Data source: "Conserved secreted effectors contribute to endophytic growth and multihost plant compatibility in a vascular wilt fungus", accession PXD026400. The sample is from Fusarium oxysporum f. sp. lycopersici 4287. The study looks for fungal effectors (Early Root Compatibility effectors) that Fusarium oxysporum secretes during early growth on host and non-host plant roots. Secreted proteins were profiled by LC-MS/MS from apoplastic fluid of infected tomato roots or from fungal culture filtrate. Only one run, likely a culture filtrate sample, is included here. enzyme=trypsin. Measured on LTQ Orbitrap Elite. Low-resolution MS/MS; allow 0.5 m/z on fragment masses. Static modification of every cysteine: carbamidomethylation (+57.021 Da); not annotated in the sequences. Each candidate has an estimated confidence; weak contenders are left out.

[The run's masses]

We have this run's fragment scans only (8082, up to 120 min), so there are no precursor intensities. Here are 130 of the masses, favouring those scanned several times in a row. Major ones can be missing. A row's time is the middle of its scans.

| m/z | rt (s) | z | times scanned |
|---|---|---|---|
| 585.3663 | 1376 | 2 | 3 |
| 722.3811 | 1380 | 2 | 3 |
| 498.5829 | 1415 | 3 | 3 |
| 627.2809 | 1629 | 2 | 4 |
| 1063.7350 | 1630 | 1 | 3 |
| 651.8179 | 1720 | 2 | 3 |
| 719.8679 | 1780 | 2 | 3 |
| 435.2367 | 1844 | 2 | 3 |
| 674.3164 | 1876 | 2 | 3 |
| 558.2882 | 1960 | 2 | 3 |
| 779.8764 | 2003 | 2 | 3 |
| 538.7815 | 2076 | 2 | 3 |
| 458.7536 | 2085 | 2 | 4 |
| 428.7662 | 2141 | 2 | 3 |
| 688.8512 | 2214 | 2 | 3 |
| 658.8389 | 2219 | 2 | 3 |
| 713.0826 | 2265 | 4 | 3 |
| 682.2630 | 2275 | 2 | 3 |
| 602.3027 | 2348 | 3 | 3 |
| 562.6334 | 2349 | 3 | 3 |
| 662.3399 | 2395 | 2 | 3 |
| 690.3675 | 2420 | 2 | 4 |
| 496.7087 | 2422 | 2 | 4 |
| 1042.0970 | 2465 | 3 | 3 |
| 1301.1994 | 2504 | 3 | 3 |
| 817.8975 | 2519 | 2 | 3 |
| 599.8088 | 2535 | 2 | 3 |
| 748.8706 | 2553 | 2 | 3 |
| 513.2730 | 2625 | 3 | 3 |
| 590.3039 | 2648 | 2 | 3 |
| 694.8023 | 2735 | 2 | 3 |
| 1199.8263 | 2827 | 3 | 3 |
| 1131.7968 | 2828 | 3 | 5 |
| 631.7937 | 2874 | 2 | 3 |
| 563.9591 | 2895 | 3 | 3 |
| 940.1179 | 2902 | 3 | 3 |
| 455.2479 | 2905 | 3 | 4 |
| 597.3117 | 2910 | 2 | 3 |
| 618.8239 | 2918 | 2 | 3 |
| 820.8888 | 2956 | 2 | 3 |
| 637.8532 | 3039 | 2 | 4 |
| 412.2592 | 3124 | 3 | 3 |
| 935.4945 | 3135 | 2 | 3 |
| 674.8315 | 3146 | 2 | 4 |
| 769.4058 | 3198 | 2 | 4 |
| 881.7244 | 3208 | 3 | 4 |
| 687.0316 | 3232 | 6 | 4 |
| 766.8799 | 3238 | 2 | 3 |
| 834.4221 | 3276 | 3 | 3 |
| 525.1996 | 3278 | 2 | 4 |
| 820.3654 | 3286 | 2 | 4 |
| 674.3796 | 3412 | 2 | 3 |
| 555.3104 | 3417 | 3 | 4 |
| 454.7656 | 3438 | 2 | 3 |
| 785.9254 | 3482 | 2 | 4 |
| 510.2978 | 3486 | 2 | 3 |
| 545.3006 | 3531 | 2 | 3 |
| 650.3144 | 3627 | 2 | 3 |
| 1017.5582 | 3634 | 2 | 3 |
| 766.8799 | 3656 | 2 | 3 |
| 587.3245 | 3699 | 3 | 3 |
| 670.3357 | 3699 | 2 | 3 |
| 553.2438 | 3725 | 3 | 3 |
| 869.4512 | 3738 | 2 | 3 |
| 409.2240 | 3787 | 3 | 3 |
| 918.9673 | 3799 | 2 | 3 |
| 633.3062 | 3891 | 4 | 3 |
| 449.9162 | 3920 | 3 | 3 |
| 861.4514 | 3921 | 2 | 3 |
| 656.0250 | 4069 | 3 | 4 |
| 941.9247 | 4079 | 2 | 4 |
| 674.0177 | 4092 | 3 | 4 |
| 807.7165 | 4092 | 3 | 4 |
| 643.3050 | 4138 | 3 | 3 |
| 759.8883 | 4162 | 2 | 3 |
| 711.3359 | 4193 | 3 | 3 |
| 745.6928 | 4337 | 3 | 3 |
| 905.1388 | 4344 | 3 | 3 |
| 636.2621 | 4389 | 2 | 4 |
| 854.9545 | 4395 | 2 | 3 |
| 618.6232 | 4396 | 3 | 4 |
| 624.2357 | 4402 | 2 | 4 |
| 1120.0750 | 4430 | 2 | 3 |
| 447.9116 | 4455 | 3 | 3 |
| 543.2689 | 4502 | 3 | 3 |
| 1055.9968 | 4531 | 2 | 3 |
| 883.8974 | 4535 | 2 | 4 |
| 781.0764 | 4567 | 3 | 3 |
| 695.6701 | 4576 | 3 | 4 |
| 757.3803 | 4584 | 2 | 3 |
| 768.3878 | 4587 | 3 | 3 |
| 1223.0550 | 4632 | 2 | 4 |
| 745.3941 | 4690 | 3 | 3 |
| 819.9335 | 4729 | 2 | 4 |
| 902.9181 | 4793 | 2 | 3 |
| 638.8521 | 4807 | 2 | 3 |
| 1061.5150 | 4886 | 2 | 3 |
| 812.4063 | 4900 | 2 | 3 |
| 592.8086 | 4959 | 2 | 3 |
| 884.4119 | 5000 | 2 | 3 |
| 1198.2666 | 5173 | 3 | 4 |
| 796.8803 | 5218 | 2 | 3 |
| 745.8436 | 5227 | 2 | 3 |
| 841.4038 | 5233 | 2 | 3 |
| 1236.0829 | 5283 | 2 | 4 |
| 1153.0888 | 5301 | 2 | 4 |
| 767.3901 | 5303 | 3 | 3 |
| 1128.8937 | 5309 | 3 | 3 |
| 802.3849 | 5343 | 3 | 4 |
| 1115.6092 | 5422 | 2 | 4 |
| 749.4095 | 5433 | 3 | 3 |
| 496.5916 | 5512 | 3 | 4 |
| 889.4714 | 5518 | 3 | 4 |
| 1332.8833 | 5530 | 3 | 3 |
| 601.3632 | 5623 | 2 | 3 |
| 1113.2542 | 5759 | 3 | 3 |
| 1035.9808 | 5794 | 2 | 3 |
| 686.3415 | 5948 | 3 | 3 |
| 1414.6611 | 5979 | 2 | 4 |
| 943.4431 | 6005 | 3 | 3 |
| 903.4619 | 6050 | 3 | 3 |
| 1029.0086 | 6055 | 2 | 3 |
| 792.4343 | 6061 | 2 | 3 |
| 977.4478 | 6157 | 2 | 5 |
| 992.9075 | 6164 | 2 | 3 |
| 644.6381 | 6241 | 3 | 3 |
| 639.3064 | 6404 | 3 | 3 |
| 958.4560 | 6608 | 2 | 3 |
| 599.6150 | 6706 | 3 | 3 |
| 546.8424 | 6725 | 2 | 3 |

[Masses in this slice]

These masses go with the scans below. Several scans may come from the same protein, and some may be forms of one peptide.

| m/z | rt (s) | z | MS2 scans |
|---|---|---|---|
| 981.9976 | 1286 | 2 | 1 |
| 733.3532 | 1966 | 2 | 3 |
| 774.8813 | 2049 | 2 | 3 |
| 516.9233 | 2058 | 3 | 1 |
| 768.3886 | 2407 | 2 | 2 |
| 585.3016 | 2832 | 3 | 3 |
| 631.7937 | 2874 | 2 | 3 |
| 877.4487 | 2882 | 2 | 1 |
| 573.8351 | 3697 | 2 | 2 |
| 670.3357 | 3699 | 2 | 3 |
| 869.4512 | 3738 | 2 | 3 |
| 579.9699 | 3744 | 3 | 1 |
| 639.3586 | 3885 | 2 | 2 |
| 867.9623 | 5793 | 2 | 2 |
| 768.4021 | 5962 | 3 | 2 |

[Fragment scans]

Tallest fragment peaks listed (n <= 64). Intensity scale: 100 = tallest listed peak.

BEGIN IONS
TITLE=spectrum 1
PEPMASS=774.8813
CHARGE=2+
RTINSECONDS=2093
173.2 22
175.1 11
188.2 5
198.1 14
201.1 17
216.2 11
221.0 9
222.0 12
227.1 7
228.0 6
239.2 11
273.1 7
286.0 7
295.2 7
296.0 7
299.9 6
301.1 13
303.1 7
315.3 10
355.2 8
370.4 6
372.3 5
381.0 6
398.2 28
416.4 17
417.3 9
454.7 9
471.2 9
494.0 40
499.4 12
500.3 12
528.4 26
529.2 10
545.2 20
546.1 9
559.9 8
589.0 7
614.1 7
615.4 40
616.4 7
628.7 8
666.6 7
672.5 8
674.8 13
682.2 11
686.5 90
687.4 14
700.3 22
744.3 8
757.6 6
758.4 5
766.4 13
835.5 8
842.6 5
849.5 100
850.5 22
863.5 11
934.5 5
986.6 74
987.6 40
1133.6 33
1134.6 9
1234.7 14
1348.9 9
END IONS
Top hit: SLNTFHYASGPAAGR
P(correct): 99%
Next best: -
Explained peaks: a2 173.2 | y1 175.1 | b2 201.1 | y3 303.1 | b3 315.3 | b4-H2O 398.2 | b4 416.4 | y5 471.2 | y10²⁺ 494.0 | y6 528.4 | y6 isotope 529.2 | b5-H2O 545.2 | b5-H2O isotope 546.1 | y7 615.4 | y7 isotope 616.4 | y13²⁺ 674.8 | y8 686.5 | y8 isotope 687.4 | b6 700.3 | a7 835.5 | y9 849.5 | y9 isotope 850.5 | b7 863.5 | b8 934.5 | y10 986.6 | y10 isotope 987.6 | y11 1133.6 | y11 isotope 1134.6 | y12 1234.7

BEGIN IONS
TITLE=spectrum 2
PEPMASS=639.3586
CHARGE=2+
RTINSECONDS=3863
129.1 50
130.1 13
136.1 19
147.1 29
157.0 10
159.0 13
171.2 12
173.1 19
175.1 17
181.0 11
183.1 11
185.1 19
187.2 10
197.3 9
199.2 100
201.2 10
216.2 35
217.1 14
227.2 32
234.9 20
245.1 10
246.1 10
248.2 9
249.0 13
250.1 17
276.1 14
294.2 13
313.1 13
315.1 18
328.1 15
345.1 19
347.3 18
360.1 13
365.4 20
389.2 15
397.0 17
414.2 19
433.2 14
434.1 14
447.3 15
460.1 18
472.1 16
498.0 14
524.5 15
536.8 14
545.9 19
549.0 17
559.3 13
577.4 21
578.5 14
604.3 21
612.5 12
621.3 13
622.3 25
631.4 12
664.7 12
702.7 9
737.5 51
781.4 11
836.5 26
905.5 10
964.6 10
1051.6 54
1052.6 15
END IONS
Top hit: ILSQVDFQSIK
P(correct): 99%
Next best: -
Explained peaks: y1-H2O 129.1 | y1 147.1 | a2 199.2 | b2 227.2 | y3 347.3 | y5 622.3 | y6 737.5 | y7 836.5 | y8 964.6 | y9 1051.6 | y9 isotope 1052.6

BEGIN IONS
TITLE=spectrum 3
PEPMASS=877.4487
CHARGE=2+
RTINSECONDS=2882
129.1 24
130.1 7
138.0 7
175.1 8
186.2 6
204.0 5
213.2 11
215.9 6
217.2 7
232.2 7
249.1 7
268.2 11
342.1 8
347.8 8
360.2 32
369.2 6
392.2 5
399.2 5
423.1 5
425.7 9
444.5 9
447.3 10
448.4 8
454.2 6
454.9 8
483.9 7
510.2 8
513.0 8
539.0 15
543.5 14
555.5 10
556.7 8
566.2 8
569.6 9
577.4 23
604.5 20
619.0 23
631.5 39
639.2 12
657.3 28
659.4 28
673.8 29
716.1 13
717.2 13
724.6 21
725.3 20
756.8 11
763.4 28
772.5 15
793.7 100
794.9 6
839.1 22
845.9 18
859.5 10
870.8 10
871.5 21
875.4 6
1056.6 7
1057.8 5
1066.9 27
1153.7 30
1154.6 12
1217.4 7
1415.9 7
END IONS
Top hit: KLPDM(ox)PGQVDNPLTGR
P(correct): 99%
Next best: -
Explained peaks: y1 175.1 | y2 232.2 | b4 454.2 | y5 543.5 | y11²⁺ 577.4 | y6 657.3 | y7 772.5 | y8 871.5 | y10 1056.6 | y10 isotope 1057.8 | y11 1153.7 | y11 isotope 1154.6 | y13 1415.9

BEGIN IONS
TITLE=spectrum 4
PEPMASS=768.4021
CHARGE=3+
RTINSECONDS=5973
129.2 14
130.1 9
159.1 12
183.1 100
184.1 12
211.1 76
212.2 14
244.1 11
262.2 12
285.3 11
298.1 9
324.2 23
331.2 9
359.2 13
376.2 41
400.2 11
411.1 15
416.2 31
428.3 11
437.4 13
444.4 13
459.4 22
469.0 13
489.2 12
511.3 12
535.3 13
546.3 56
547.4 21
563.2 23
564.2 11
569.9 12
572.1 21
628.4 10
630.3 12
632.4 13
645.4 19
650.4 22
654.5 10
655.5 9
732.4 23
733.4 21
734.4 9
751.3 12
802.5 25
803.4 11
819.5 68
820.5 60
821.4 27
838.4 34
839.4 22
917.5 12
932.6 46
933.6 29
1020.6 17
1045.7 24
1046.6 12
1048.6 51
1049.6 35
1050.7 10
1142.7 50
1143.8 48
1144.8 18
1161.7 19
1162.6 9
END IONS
Top hit: YDHFSTSPIIPLISSVGINDK
P(correct): 99%
Next best: -
Explained peaks: y1-H2O 129.2 | y2 262.2 | y3 376.2 | b3 416.2 | y4 489.2 | a4 535.3 | y5 546.3 | y5 isotope 547.4 | b4 563.2 | b4 isotope 564.2 | y11²⁺ 572.1 | y12²⁺ or y6-NH3 628.4 | b5-H2O 632.4 | y6 645.4 | b5 650.4 | y7 732.4 | b6 751.3 | y8-NH3 802.5 | y8-NH3 isotope 803.4 | y8 819.5 | b7 838.4 | b7 isotope 839.4 | b8-H2O 917.5 | y9 932.6 | y9 isotope 933.6 | a9 1020.6 | y10 1045.7 | y10 isotope 1046.6 | b9 1048.6 | b9 isotope 1049.6 | y11 1142.7 | b10 1161.7 | b10 isotope 1162.6

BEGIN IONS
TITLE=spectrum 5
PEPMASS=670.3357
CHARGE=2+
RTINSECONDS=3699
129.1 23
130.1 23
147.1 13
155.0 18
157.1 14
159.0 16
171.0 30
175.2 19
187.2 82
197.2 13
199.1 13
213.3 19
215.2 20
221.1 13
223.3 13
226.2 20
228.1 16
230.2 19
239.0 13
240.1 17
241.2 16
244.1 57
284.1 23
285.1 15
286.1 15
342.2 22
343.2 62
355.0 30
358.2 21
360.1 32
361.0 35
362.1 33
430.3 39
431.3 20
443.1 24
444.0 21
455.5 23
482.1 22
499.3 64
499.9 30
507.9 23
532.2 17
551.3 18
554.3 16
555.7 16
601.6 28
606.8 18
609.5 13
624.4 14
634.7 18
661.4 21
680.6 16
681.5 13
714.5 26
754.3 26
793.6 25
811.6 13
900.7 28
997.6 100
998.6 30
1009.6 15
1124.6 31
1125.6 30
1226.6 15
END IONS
Top hit: IGGDPGELGNWPK
P(correct): 99%
Next best: -
Explained peaks: y1-H2O 129.1 | y1 147.1 | imm W 159.0 | b2 171.0 | y2-H2O 226.2 | b3 228.1 | y2 244.1 | b4 343.2 | y3 430.3 | y9²⁺ 499.3 | y5 601.6 | precursor-H2O²⁺ 661.4 | y6 714.5 | y8 900.7 | y9 997.6 | y9 isotope 998.6 | y12 1226.6

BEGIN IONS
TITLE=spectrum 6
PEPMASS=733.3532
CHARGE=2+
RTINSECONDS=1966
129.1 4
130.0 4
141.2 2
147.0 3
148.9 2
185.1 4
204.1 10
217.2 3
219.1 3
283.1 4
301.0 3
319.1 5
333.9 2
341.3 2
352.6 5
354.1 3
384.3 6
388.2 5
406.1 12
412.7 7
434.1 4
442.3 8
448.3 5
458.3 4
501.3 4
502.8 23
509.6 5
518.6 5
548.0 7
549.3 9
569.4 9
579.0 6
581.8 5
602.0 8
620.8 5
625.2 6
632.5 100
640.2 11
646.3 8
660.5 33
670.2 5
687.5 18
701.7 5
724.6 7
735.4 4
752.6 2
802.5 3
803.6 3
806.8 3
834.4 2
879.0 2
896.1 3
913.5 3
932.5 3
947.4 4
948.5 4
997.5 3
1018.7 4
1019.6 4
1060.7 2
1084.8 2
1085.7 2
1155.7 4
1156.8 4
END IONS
Top hit: M(ox)YHSEAVLLSDGK
P(correct): 99%
Next best: -
Explained peaks: y1-H2O 129.1 | y1-NH3 130.0 | y1 147.0 | y2 204.1 | a2 283.1 | y3 319.1 | y4-H2O 388.2 | y4 406.1 | b3 448.3 | y11-H2O²⁺ 569.4 | y6 632.5 | b5-H2O 646.3 | b6 735.4 | y8 802.5 | b7 834.4 | y9-H2O 913.5 | b8 947.4 | y11 1155.7 | y11 isotope 1156.8

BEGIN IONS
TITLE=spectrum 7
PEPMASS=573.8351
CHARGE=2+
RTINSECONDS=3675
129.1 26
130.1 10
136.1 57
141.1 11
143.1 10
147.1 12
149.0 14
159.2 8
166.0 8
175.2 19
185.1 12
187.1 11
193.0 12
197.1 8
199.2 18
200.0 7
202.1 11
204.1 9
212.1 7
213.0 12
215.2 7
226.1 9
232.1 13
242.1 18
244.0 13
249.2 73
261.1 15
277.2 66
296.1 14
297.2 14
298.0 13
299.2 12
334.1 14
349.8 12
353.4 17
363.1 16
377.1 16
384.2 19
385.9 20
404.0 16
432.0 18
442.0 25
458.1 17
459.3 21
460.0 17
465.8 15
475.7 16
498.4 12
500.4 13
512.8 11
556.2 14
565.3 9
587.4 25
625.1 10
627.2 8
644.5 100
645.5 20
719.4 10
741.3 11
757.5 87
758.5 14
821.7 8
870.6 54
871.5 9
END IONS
Top hit: YLILGGAQVGR
P(correct): 99%
Next best: -
Explained peaks: y1 175.2 | y2-NH3 215.2 | y2 232.1 | a2 249.2 | b2 277.2 | y4 459.3 | y6 587.4 | y7 644.5 | y7 isotope 645.5 | y8 757.5 | y8 isotope 758.5 | y9 870.6 | y9 isotope 871.5

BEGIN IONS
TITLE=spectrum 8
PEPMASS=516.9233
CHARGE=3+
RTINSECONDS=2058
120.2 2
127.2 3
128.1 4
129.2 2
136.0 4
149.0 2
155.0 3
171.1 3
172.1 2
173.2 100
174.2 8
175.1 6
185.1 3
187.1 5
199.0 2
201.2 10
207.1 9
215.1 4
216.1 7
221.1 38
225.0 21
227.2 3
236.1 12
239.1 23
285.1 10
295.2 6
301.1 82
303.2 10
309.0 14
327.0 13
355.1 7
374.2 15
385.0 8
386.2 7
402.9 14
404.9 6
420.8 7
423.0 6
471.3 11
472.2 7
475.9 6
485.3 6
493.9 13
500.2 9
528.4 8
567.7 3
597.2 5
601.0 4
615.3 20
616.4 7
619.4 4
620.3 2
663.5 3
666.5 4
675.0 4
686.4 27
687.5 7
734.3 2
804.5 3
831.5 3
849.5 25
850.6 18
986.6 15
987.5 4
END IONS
Same neutral mass as scan 1, at another charge. Shared peaks include scan 1's y5, y6, y7, y8, y9, y10, y10²⁺ and y13²⁺.
Top hit: SLNTFHYASGPAAGR
P(correct): 99%
Next best: -
Explained peaks: imm F 120.2 | a2 173.2 | b2 201.2 | y2-NH3 215.1 | y5²⁺ 236.1 | y3-H2O 285.1 | y3 303.2 | y4 374.2 | y5 471.3 | y10²⁺ 493.9 | y6 528.4 | y7 615.3 | y7 isotope 616.4 | y13²⁺ 675.0 | y8 686.4 | y8 isotope 687.5 | y9-H2O 831.5 | y9 849.5 | y10 986.6 | y10 isotope 987.5

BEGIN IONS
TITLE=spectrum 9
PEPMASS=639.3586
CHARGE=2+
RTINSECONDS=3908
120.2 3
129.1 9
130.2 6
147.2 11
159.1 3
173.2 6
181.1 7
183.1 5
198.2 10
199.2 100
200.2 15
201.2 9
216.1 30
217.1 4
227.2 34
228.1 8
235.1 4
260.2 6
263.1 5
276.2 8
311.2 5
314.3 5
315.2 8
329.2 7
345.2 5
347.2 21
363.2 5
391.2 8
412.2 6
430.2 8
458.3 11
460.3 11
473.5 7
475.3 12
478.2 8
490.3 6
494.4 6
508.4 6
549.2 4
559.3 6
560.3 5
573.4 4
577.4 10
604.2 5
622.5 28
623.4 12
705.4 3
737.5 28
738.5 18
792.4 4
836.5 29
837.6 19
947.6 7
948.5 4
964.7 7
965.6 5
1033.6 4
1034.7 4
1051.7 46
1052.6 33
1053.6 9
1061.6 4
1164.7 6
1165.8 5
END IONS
Same precursor as scan 2. Shared peaks include scan 2's b2, y1, y3, y5, y6, y7, y8 and y9.
Top hit: ILSQVDFQSIK
P(correct): 99%
Next best: -
Explained peaks: imm F 120.2 | y1-H2O 129.1 | y1 147.2 | a2 199.2 | b2 227.2 | y2 260.2 | b3 314.3 | y3-H2O 329.2 | y3 347.2 | y4-NH3 458.3 | y4 475.3 | y5 622.5 | y5 isotope 623.4 | y6 737.5 | y7 836.5 | y7 isotope 837.6 | y8-NH3 947.6 | y8-NH3 isotope 948.5 | y8 964.7 | y8 isotope 965.6 | y9-H2O 1033.6 | y9-NH3 1034.7 | y9 1051.7 | y9 isotope 1052.6 | y10 1164.7 | y10 isotope 1165.8

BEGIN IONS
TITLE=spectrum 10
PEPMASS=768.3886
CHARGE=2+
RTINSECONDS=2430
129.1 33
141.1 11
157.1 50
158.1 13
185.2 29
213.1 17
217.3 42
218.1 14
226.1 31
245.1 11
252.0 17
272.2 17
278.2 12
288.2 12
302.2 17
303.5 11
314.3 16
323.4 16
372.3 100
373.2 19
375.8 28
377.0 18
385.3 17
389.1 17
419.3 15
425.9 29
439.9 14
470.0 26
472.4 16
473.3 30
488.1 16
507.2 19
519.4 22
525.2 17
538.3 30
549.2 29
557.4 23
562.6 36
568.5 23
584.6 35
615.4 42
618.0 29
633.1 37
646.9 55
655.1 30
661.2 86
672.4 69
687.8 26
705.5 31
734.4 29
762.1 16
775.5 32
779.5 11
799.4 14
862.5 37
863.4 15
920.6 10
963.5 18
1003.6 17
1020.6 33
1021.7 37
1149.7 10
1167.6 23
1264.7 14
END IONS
Top hit: ALSPFGTSSSQTPQK
P(correct): 99%
Next best: -
Explained peaks: y1-H2O 129.1 | a2 157.1 | b2 185.2 | b3 272.2 | y3 372.3 | y3 isotope 373.2 | y4 473.3 | y11²⁺ 584.6 | y12²⁺ 633.1 | y7 775.5 | y8 862.5 | y8 isotope 863.4 | y9 963.5 | y10 1020.6 | y11 1167.6 | y12 1264.7

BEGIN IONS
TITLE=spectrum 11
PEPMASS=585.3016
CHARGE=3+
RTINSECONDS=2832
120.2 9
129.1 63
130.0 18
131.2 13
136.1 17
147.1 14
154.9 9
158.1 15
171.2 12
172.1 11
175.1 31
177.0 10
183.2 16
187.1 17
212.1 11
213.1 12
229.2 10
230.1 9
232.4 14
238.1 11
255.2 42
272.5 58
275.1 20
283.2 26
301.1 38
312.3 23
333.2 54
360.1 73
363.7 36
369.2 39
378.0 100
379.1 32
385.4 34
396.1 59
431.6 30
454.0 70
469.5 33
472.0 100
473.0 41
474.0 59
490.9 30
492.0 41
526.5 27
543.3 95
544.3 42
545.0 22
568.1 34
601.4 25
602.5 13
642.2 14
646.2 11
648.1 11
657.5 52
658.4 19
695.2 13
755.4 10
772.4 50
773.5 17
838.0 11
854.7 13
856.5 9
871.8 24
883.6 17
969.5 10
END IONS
Same neutral mass as scan 3, in a different charge state. The peaks in common include scan 3's y1, y5, y6 and y7.
Top hit: KLPDM(ox)PGQVDNPLTGR
P(correct): 98%
Next best: -
Explained peaks: y1-NH3 158.1 | y1 175.1 | b5²⁺ 301.1 | y3 333.2 | b9²⁺ 492.0 | y5 543.3 | y5 isotope 544.3 | b5 601.4 | b5 isotope 602.5 | y6 657.5 | y6 isotope 658.4 | b7 755.4 | y7 772.4 | y7 isotope 773.5

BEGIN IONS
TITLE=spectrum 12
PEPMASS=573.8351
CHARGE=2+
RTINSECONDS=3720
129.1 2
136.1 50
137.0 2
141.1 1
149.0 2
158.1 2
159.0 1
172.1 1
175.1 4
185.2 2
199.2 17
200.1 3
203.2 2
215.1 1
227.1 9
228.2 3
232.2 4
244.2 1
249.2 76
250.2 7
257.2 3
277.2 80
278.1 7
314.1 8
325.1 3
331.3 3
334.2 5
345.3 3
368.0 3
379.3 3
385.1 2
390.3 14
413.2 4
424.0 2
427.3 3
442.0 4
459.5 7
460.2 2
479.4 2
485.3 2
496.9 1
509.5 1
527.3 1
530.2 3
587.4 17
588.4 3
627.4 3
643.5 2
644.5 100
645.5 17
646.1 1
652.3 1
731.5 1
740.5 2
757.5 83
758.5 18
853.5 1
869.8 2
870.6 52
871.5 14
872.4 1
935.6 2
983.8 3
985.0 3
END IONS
Same precursor as scan 7. Recurring here: scan 7's b2, y1, y2, y6, y7, y8 and y9.
Top hit: YLILGGAQVGR
P(correct): 99%
Next best: -
Explained peaks: y1 175.1 | y2 232.2 | a2 249.2 | b2 277.2 | y3 331.3 | y8²⁺ 379.3 | b3 390.3 | y6 587.4 | y6 isotope 588.4 | y7-NH3 627.4 | y7 644.5 | y7 isotope 645.5 | y8 757.5 | y8 isotope 758.5 | y9 870.6 | y9 isotope 871.5 | y10 983.8

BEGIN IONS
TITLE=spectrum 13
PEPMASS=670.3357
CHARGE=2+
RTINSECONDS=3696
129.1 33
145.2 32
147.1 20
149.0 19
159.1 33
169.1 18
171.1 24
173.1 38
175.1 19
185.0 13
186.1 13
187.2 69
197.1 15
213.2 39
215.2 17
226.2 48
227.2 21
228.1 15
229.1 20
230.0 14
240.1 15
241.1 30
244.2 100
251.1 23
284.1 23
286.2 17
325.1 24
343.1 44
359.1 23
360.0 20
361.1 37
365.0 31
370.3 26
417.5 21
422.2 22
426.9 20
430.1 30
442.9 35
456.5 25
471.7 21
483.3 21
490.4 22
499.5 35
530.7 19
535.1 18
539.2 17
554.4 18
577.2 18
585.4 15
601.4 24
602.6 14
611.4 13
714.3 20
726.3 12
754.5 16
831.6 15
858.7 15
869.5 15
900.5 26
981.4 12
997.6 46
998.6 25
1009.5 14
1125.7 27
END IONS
Same precursor as scan 5 and at about the same time. Recurring here: scan 5's y1, y2, y3, y5, y6, y8, y9 and y9²⁺.
Top hit: IGGDPGELGNWPK
P(correct): 99%
Next best: -
Explained peaks: y1-H2O 129.1 | y1 147.1 | imm W 159.1 | b2 171.1 | y2-H2O 226.2 | y2 244.2 | b4-H2O 325.1 | b4 343.1 | b5-H2O or y7²⁺ 422.2 | y3 430.1 | y9²⁺ 499.5 | y11²⁺ 585.4 | y5 601.4 | y6 714.3 | y8 900.5 | y9 997.6 | y9 isotope 998.6

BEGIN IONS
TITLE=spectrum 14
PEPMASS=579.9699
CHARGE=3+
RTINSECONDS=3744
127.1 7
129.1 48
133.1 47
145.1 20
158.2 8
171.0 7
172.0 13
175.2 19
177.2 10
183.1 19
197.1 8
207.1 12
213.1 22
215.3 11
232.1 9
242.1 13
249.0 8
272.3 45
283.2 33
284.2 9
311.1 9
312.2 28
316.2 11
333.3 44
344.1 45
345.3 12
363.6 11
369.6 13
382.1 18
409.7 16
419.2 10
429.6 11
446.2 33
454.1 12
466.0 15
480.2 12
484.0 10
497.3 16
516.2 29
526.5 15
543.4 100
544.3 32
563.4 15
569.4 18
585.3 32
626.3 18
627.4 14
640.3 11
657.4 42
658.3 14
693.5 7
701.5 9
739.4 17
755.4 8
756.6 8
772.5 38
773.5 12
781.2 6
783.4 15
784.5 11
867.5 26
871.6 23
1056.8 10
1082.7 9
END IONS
Compared with scan 3, this peptide measures about 15.99 Da lighter. Shared peaks include scan 3's y1, y2, y5, y6, y7 and y8.
Top hit: KLPDMPGQVDNPLTGR
P(correct): 99%
Next best: -
Explained peaks: y1-NH3 158.2 | y1 175.2 | y2 232.1 | b2 242.1 | y5²⁺ 272.3 | y3-NH3 316.2 | y3 333.3 | y4 446.2 | b9²⁺ 484.0 | y5 543.4 | y5 isotope 544.3 | b5 585.3 | y6 657.4 | y6 isotope 658.3 | b7 739.4 | y7-NH3 755.4 | y7 772.5 | y7 isotope 773.5 | b8 867.5 | y8 871.6

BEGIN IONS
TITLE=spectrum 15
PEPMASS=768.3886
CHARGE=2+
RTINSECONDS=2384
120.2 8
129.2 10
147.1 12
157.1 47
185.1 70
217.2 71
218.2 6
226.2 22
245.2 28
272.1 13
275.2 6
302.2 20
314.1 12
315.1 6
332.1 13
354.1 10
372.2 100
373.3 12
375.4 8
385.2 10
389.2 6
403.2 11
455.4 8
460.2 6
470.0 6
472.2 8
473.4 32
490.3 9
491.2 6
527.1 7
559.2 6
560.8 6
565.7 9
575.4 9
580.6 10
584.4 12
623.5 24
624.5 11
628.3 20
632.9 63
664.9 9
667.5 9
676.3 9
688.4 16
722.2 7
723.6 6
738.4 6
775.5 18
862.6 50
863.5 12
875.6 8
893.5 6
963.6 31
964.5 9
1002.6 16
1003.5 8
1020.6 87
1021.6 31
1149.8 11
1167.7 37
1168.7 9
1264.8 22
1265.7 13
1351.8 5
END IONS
Same precursor as scan 10. Shared peaks include scan 10's y4, y7, y8, y9, y10, y11, y12 and y12²⁺.
Top hit: ALSPFGTSSSQTPQK
P(correct): 99%
Next best: -
Explained peaks: imm F 120.2 | y1-H2O 129.2 | y1 147.1 | a2 157.1 | b2 185.1 | b3 272.1 | y2 275.2 | y3 372.2 | y3 isotope 373.3 | y4-H2O 455.4 | y4 473.4 | y11²⁺ or y5-NH3 584.4 | y12²⁺ 632.9 | y13-H2O²⁺ 667.5 | y13²⁺ 676.3 | y6 688.4 | y7 775.5 | y8 862.6 | y8 isotope 863.5 | y9 963.6 | y9 isotope 964.5 | y10-H2O 1002.6 | y10 1020.6 | y10 isotope 1021.6 | y11 1167.7 | y11 isotope 1168.7 | y12 1264.8 | y12 isotope 1265.7 | y13 1351.8

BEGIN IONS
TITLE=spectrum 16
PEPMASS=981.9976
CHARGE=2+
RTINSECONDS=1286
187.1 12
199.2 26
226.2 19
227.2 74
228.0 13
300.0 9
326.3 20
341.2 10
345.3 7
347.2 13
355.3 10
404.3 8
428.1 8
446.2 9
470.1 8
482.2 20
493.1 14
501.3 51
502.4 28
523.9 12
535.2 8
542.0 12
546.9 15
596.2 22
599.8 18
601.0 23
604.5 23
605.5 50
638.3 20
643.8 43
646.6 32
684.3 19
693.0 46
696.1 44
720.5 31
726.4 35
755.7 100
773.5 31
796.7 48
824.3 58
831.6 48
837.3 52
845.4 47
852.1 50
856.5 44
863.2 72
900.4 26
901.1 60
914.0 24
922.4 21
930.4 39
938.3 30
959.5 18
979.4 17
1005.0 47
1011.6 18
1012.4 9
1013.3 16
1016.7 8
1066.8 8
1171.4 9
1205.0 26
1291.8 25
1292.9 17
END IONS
Top hit: ILVSGSDPQDQGKHPQEK
P(correct): 90%
Next best: -
Explained peaks: a2 199.2 | b2 227.2 | b3 326.3 | y3 404.3 | b5 470.1 | y4 501.3 | y5 638.3 | y11²⁺ 646.6 | y9 1066.8 | y11 1291.8 | y11 isotope 1292.9

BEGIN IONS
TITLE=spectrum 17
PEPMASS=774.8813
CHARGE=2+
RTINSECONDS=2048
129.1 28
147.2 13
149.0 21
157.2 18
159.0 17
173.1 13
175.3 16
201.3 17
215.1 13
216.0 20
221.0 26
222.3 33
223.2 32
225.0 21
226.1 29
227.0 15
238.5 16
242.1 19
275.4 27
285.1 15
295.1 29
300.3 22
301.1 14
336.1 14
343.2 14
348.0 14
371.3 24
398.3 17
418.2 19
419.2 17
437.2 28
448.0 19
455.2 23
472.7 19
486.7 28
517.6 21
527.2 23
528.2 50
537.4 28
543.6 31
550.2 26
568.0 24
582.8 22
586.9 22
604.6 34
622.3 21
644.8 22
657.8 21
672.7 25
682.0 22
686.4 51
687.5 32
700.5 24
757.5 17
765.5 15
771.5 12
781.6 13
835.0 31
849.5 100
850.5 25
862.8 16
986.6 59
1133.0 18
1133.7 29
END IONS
Same precursor as scan 1. Recurring here: that scan's b2, b6, y1, y6, y8, y9, y10 and y11.
Top hit: SLNTFHYASGPAAGR
P(correct): 99%
Next best: -
Explained peaks: y1-H2O 157.2 | a2 173.1 | y1 175.3 | b2 201.3 | b4-H2O 398.3 | y6 528.2 | y8 686.4 | b6 700.5 | y9 849.5 | y9 isotope 850.5 | y10 986.6 | y11 1133.7

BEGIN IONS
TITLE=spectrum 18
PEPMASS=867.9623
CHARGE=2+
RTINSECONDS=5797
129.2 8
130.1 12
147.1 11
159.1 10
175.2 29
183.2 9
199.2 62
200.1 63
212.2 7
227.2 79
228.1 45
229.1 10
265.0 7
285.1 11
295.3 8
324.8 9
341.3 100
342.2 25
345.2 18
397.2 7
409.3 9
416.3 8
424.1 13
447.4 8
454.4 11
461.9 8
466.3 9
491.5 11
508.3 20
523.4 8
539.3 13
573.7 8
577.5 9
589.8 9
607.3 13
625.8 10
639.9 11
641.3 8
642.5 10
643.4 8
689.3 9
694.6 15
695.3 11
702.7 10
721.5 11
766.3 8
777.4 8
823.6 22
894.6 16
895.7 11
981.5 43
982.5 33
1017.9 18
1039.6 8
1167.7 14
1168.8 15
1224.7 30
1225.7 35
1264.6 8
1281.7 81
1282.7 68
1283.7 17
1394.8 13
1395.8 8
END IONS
Top hit: IINIGGWSAESVYGIR
P(correct): 99%
Next best: -
Explained peaks: imm W 159.1 | y1 175.2 | a2 199.2 | b2 227.2 | b3 341.3 | y3 345.2 | b4 454.4 | y9²⁺ 491.5 | y4 508.3 | y5 607.3 | y12²⁺ 641.3 | y6 694.6 | y7 823.6 | y8 894.6 | y8 isotope 895.7 | y9 981.5 | y9 isotope 982.5 | y10 1167.7 | y11 1224.7 | y12-NH3 1264.6 | y12 1281.7 | y12 isotope 1282.7 | y13 1394.8 | y13 isotope 1395.8

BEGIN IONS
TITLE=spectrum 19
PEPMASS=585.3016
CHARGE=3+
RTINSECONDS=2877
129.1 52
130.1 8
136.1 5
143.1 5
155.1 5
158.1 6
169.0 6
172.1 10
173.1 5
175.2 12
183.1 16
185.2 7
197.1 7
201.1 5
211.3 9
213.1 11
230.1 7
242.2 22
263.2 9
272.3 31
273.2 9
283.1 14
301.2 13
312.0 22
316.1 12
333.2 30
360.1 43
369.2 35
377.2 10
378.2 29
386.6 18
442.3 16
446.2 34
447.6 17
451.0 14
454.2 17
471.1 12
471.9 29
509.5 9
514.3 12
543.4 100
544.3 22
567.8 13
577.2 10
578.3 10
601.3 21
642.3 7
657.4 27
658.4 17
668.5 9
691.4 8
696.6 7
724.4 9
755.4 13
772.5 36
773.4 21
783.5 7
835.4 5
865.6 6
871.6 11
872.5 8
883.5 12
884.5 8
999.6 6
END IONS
Same precursor as scan 11. Shared peaks include that scan's b5, b5²⁺, b7, y1, y3, y5, y6 and y7.
Top hit: KLPDM(ox)PGQVDNPLTGR
P(correct): 99%
Next best: -
Explained peaks: y1-NH3 158.1 | y1 175.2 | b2 242.2 | y5²⁺ 272.3 | b5²⁺ 301.2 | y3-NH3 316.1 | y3 333.2 | b7²⁺ 378.2 | b8²⁺ 442.3 | y4 446.2 | b4 454.2 | y5 543.4 | y5 isotope 544.3 | y11²⁺ 577.2 | b5 601.3 | y6 657.4 | b7 755.4 | y7 772.5 | y7 isotope 773.4 | y8 871.6 | b8 883.5 | b8 isotope 884.5 | y9 999.6

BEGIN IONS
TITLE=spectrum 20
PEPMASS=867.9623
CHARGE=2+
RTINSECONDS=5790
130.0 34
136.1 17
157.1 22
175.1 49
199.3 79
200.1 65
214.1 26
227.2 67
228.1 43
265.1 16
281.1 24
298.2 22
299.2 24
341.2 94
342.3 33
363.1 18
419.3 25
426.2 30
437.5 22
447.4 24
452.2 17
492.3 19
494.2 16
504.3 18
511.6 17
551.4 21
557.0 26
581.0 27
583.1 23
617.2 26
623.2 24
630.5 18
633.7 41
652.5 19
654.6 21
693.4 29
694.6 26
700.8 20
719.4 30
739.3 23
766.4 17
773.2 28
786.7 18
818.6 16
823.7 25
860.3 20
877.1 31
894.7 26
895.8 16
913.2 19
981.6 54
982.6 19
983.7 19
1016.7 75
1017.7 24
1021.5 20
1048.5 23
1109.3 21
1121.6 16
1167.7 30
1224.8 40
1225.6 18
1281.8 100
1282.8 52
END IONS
Same precursor as scan 18 and at about the same time. Recurring here: that scan's y1, y6, y7, y8, y9, y10, y11 and y12.
Top hit: IINIGGWSAESVYGIR
P(correct): 99%
Next best: -
Explained peaks: imm Y 136.1 | y1 175.1 | a2 199.3 | b2 227.2 | b3 341.2 | b4-NH3 437.5 | b5 511.6 | b6-NH3 551.4 | y6 694.6 | y7 823.7 | y8 894.7 | y8 isotope 895.8 | y9 981.6 | y9 isotope 982.6 | y10 1167.7 | y11 1224.8 | y11 isotope 1225.6 | y12 1281.8 | y12 isotope 1282.8

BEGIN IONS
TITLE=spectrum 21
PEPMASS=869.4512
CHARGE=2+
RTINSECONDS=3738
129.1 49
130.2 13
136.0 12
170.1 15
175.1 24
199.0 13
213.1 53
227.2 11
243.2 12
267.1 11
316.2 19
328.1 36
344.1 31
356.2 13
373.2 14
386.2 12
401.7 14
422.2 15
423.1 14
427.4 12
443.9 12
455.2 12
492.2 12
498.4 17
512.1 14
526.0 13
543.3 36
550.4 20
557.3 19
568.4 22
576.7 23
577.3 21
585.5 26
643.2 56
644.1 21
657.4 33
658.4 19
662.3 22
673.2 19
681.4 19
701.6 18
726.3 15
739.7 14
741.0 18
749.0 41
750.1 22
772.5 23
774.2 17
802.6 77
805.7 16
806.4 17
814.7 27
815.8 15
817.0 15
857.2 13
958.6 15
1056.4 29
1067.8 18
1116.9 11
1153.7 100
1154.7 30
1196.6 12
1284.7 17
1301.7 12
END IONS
Same neutral mass as scan 14, at another charge and at about the same time. Recurring here: scan 14's b5, y1, y5, y6 and y7.
Top hit: KLPDMPGQVDNPLTGR
P(correct): 99%
Next best: -
Explained peaks: y1 175.1 | y3-NH3 316.2 | y5 543.3 | a5 557.3 | b5-NH3 568.4 | y11²⁺ 577.3 | b5 585.5 | y12²⁺ 643.2 | y6 657.4 | y14²⁺ 749.0 | y7 772.5 | y15²⁺ 805.7 | y10 1056.4 | y11 1153.7 | y11 isotope 1154.7 | y12 1284.7

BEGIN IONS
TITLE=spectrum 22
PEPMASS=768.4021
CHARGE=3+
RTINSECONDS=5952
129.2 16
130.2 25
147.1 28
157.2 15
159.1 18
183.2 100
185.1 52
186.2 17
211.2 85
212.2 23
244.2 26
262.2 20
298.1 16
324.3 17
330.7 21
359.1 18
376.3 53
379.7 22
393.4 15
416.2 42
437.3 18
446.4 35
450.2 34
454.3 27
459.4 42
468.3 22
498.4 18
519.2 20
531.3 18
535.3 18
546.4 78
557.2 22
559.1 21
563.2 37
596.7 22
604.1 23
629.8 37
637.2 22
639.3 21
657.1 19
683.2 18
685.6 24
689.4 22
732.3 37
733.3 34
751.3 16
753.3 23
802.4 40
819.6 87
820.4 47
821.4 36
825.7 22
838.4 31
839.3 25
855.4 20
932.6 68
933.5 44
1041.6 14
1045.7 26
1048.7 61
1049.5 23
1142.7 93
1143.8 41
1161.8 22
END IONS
The same precursor as scan 4 and at about the same time. The peaks in common include that scan's y2, y3, y5, y7, y8, y9, y10 and y11.
Top hit: YDHFSTSPIIPLISSVGINDK
P(correct): 99%
Next best: -
Explained peaks: y1-H2O 129.2 | y1-NH3 130.2 | y1 147.1 | y2-H2O 244.2 | y2 262.2 | y3-NH3 359.1 | y3 376.3 | b3 416.2 | b8²⁺ 468.3 | y5 546.4 | b4 563.2 | b11²⁺ 629.8 | y7 732.3 | b6 751.3 | y8 819.6 | y8 isotope 820.4 | b7 838.4 | y9 932.6 | y9 isotope 933.5 | y10 1045.7 | b9 1048.7 | b9 isotope 1049.5 | y11 1142.7 | y11 isotope 1143.8 | b10 1161.8

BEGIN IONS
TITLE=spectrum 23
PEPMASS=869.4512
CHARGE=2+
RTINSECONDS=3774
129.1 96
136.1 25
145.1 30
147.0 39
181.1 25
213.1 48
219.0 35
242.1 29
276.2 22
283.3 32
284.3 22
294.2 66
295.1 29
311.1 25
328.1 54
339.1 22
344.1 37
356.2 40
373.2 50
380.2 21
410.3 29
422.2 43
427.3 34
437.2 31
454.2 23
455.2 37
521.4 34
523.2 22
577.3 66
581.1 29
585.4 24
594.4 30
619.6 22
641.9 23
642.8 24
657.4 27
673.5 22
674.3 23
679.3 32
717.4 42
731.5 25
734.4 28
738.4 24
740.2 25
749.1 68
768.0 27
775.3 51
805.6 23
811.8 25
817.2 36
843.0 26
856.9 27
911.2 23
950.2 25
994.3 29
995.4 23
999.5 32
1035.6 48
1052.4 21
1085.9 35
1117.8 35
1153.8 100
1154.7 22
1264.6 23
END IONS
Same precursor as scan 21. Shared peaks include that scan's b5, y6, y11, y11²⁺, y12²⁺, y14²⁺ and y15²⁺.
Top hit: KLPDMPGQVDNPLTGR
P(correct): 90%
Next best: -
Explained peaks: b2 242.1 | a3 311.1 | b3 339.1 | b4-NH3 437.2 | b4 454.2 | y11²⁺ 577.3 | b5 585.4 | y12²⁺ 642.8 | y6 657.4 | y14²⁺ 749.1 | y15²⁺ 805.6 | y9 999.5 | y11 1153.8 | y11 isotope 1154.7 | a12 1264.6

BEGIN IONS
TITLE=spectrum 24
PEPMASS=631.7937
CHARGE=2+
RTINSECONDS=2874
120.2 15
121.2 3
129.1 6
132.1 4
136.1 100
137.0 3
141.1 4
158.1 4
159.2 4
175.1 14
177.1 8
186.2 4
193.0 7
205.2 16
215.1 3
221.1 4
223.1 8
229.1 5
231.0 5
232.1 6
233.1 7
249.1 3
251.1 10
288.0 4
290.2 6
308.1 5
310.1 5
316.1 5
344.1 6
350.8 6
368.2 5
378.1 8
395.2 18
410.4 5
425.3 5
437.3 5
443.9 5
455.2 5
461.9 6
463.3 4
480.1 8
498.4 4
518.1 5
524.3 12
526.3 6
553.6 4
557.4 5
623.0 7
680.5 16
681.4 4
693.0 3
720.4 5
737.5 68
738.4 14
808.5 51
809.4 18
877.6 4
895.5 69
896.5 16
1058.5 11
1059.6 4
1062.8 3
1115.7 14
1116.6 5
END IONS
Top hit: FGYSAGGVEYGR
P(correct): 99%
Next best: -
Explained peaks: imm Y 136.1 | y1-NH3 158.1 | y1 175.1 | a2 177.1 | b2 205.2 | y2-NH3 215.1 | y2 232.1 | b3 368.2 | y3-NH3 378.1 | y3 395.2 | b4-H2O 437.3 | b4 455.2 | a5 498.4 | y4 524.3 | b5 526.3 | y6 680.5 | y6 isotope 681.4 | y7-NH3 720.4 | y7 737.5 | y7 isotope 738.4 | y8 808.5 | y8 isotope 809.4 | y9-H2O 877.6 | y9 895.5 | y9 isotope 896.5 | y10 1058.5 | y10 isotope 1059.6 | y11 1115.7 | y11 isotope 1116.6

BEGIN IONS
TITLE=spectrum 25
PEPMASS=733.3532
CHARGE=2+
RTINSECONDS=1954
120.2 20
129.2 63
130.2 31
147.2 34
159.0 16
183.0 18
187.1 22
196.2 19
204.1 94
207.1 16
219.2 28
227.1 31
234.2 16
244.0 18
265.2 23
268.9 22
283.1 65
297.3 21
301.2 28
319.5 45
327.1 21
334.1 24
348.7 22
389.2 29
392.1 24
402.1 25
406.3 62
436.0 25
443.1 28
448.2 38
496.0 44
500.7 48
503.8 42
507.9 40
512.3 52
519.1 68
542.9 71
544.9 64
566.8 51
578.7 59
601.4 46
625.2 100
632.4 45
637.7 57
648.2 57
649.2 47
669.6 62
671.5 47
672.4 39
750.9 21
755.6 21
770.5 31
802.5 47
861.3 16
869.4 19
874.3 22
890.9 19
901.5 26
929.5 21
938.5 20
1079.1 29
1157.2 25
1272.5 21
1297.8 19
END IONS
Same precursor as scan 6 and at about the same time. Recurring here: that scan's b3, y1, y2, y4, y6 and y8.
Top hit: M(ox)YHSEAVLLSDGK
P(correct): 98%
Next best: -
Explained peaks: a1 120.2 | y1-H2O 129.2 | y1 147.2 | y2-NH3 187.1 | y2 204.1 | a2 283.1 | y3-H2O 301.2 | y4-NH3 389.2 | y8²⁺ 402.1 | y4 406.3 | b3 448.2 | y6 632.4 | y8 802.5 | b8-H2O 929.5

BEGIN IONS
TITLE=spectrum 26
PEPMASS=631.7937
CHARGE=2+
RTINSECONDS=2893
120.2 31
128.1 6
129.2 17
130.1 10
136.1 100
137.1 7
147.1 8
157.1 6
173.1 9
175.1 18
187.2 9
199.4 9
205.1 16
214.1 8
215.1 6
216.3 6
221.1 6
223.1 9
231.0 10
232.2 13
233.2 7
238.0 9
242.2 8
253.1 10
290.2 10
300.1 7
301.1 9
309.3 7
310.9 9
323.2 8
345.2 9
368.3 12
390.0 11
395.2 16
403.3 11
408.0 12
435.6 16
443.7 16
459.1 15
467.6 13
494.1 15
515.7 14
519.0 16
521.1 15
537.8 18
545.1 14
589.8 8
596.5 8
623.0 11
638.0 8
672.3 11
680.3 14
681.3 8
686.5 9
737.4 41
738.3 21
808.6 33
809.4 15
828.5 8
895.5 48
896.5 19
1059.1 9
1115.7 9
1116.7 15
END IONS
Same precursor as scan 24 and at about the same time. The peaks in common include that scan's y1, y2, y3, y6, y7, y8, y9 and y11.
Top hit: FGYSAGGVEYGR
P(correct): 99%
Next best: -
Explained peaks: imm Y 136.1 | y1-H2O 157.1 | y1 175.1 | b2-H2O 187.2 | b2 205.1 | y2 232.2 | b3 368.3 | y3 395.2 | precursor-H2O²⁺ 623.0 | y6 680.3 | y6 isotope 681.3 | y7 737.4 | y7 isotope 738.3 | y8 808.6 | y8 isotope 809.4 | y9 895.5 | y9 isotope 896.5 | y11 1115.7

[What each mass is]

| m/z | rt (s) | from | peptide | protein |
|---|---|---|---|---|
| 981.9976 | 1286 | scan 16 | ILVSGSDPQDQGKHPQEK | WSC domain-containing protein (A0A0J9WSF2) |
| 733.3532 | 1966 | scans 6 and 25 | M(ox)YHSEAVLLSDGK | WSC domain-containing protein (A0A0J9WSF2) |
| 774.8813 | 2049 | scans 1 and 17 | SLNTFHYASGPAAGR | WSC domain-containing protein (A0A0J9WSF2) |
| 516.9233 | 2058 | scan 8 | SLNTFHYASGPAAGR | WSC domain-containing protein (A0A0J9WSF2) |
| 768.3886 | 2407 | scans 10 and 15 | ALSPFGTSSSQTPQK | WSC domain-containing protein (A0A0J9WSF2) |
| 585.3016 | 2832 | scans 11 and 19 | KLPDM(ox)PGQVDNPLTGR | WSC domain-containing protein (A0A0J9WSF2) |
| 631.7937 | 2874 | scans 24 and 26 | FGYSAGGVEYGR | WSC domain-containing protein (A0A0J9WSF2) |
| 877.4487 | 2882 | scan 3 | KLPDM(ox)PGQVDNPLTGR | WSC domain-containing protein (A0A0J9WSF2) |
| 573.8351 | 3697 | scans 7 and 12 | YLILGGAQVGR | WSC domain-containing protein (A0A0J9WSF2) |
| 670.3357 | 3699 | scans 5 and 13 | IGGDPGELGNWPK | WSC domain-containing protein (A0A0J9WSF2) |
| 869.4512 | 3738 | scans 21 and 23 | KLPDMPGQVDNPLTGR | WSC domain-containing protein (A0A0J9WSF2) |
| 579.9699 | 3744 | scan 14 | KLPDMPGQVDNPLTGR | WSC domain-containing protein (A0A0J9WSF2) |
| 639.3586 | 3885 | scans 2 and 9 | ILSQVDFQSIK | WSC domain-containing protein (A0A0J9WSF2) |
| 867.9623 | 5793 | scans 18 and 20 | IINIGGWSAESVYGIR | WSC domain-containing protein (A0A0J9WSF2) |
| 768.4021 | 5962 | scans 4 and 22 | YDHFSTSPIIPLISSVGINDK | WSC domain-containing protein (A0A0J9WSF2) |

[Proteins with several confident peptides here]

- Scans 1, 2, 3, 4, 5, 6, 7, 8, 9, 10, 11, 12, 13, 14, 15, 16, 17, 18, 19, 20, 21, 22, 23, 24, 25 and 26: 11 peptides of WSC domain-containing protein (FOXG_13095, A0A0J9WSF2). These scans cover residues 179-193, 317-328, 378-413, 464-479, 590-616, 691-701, 738-768 and 881-893 of its 902 residues.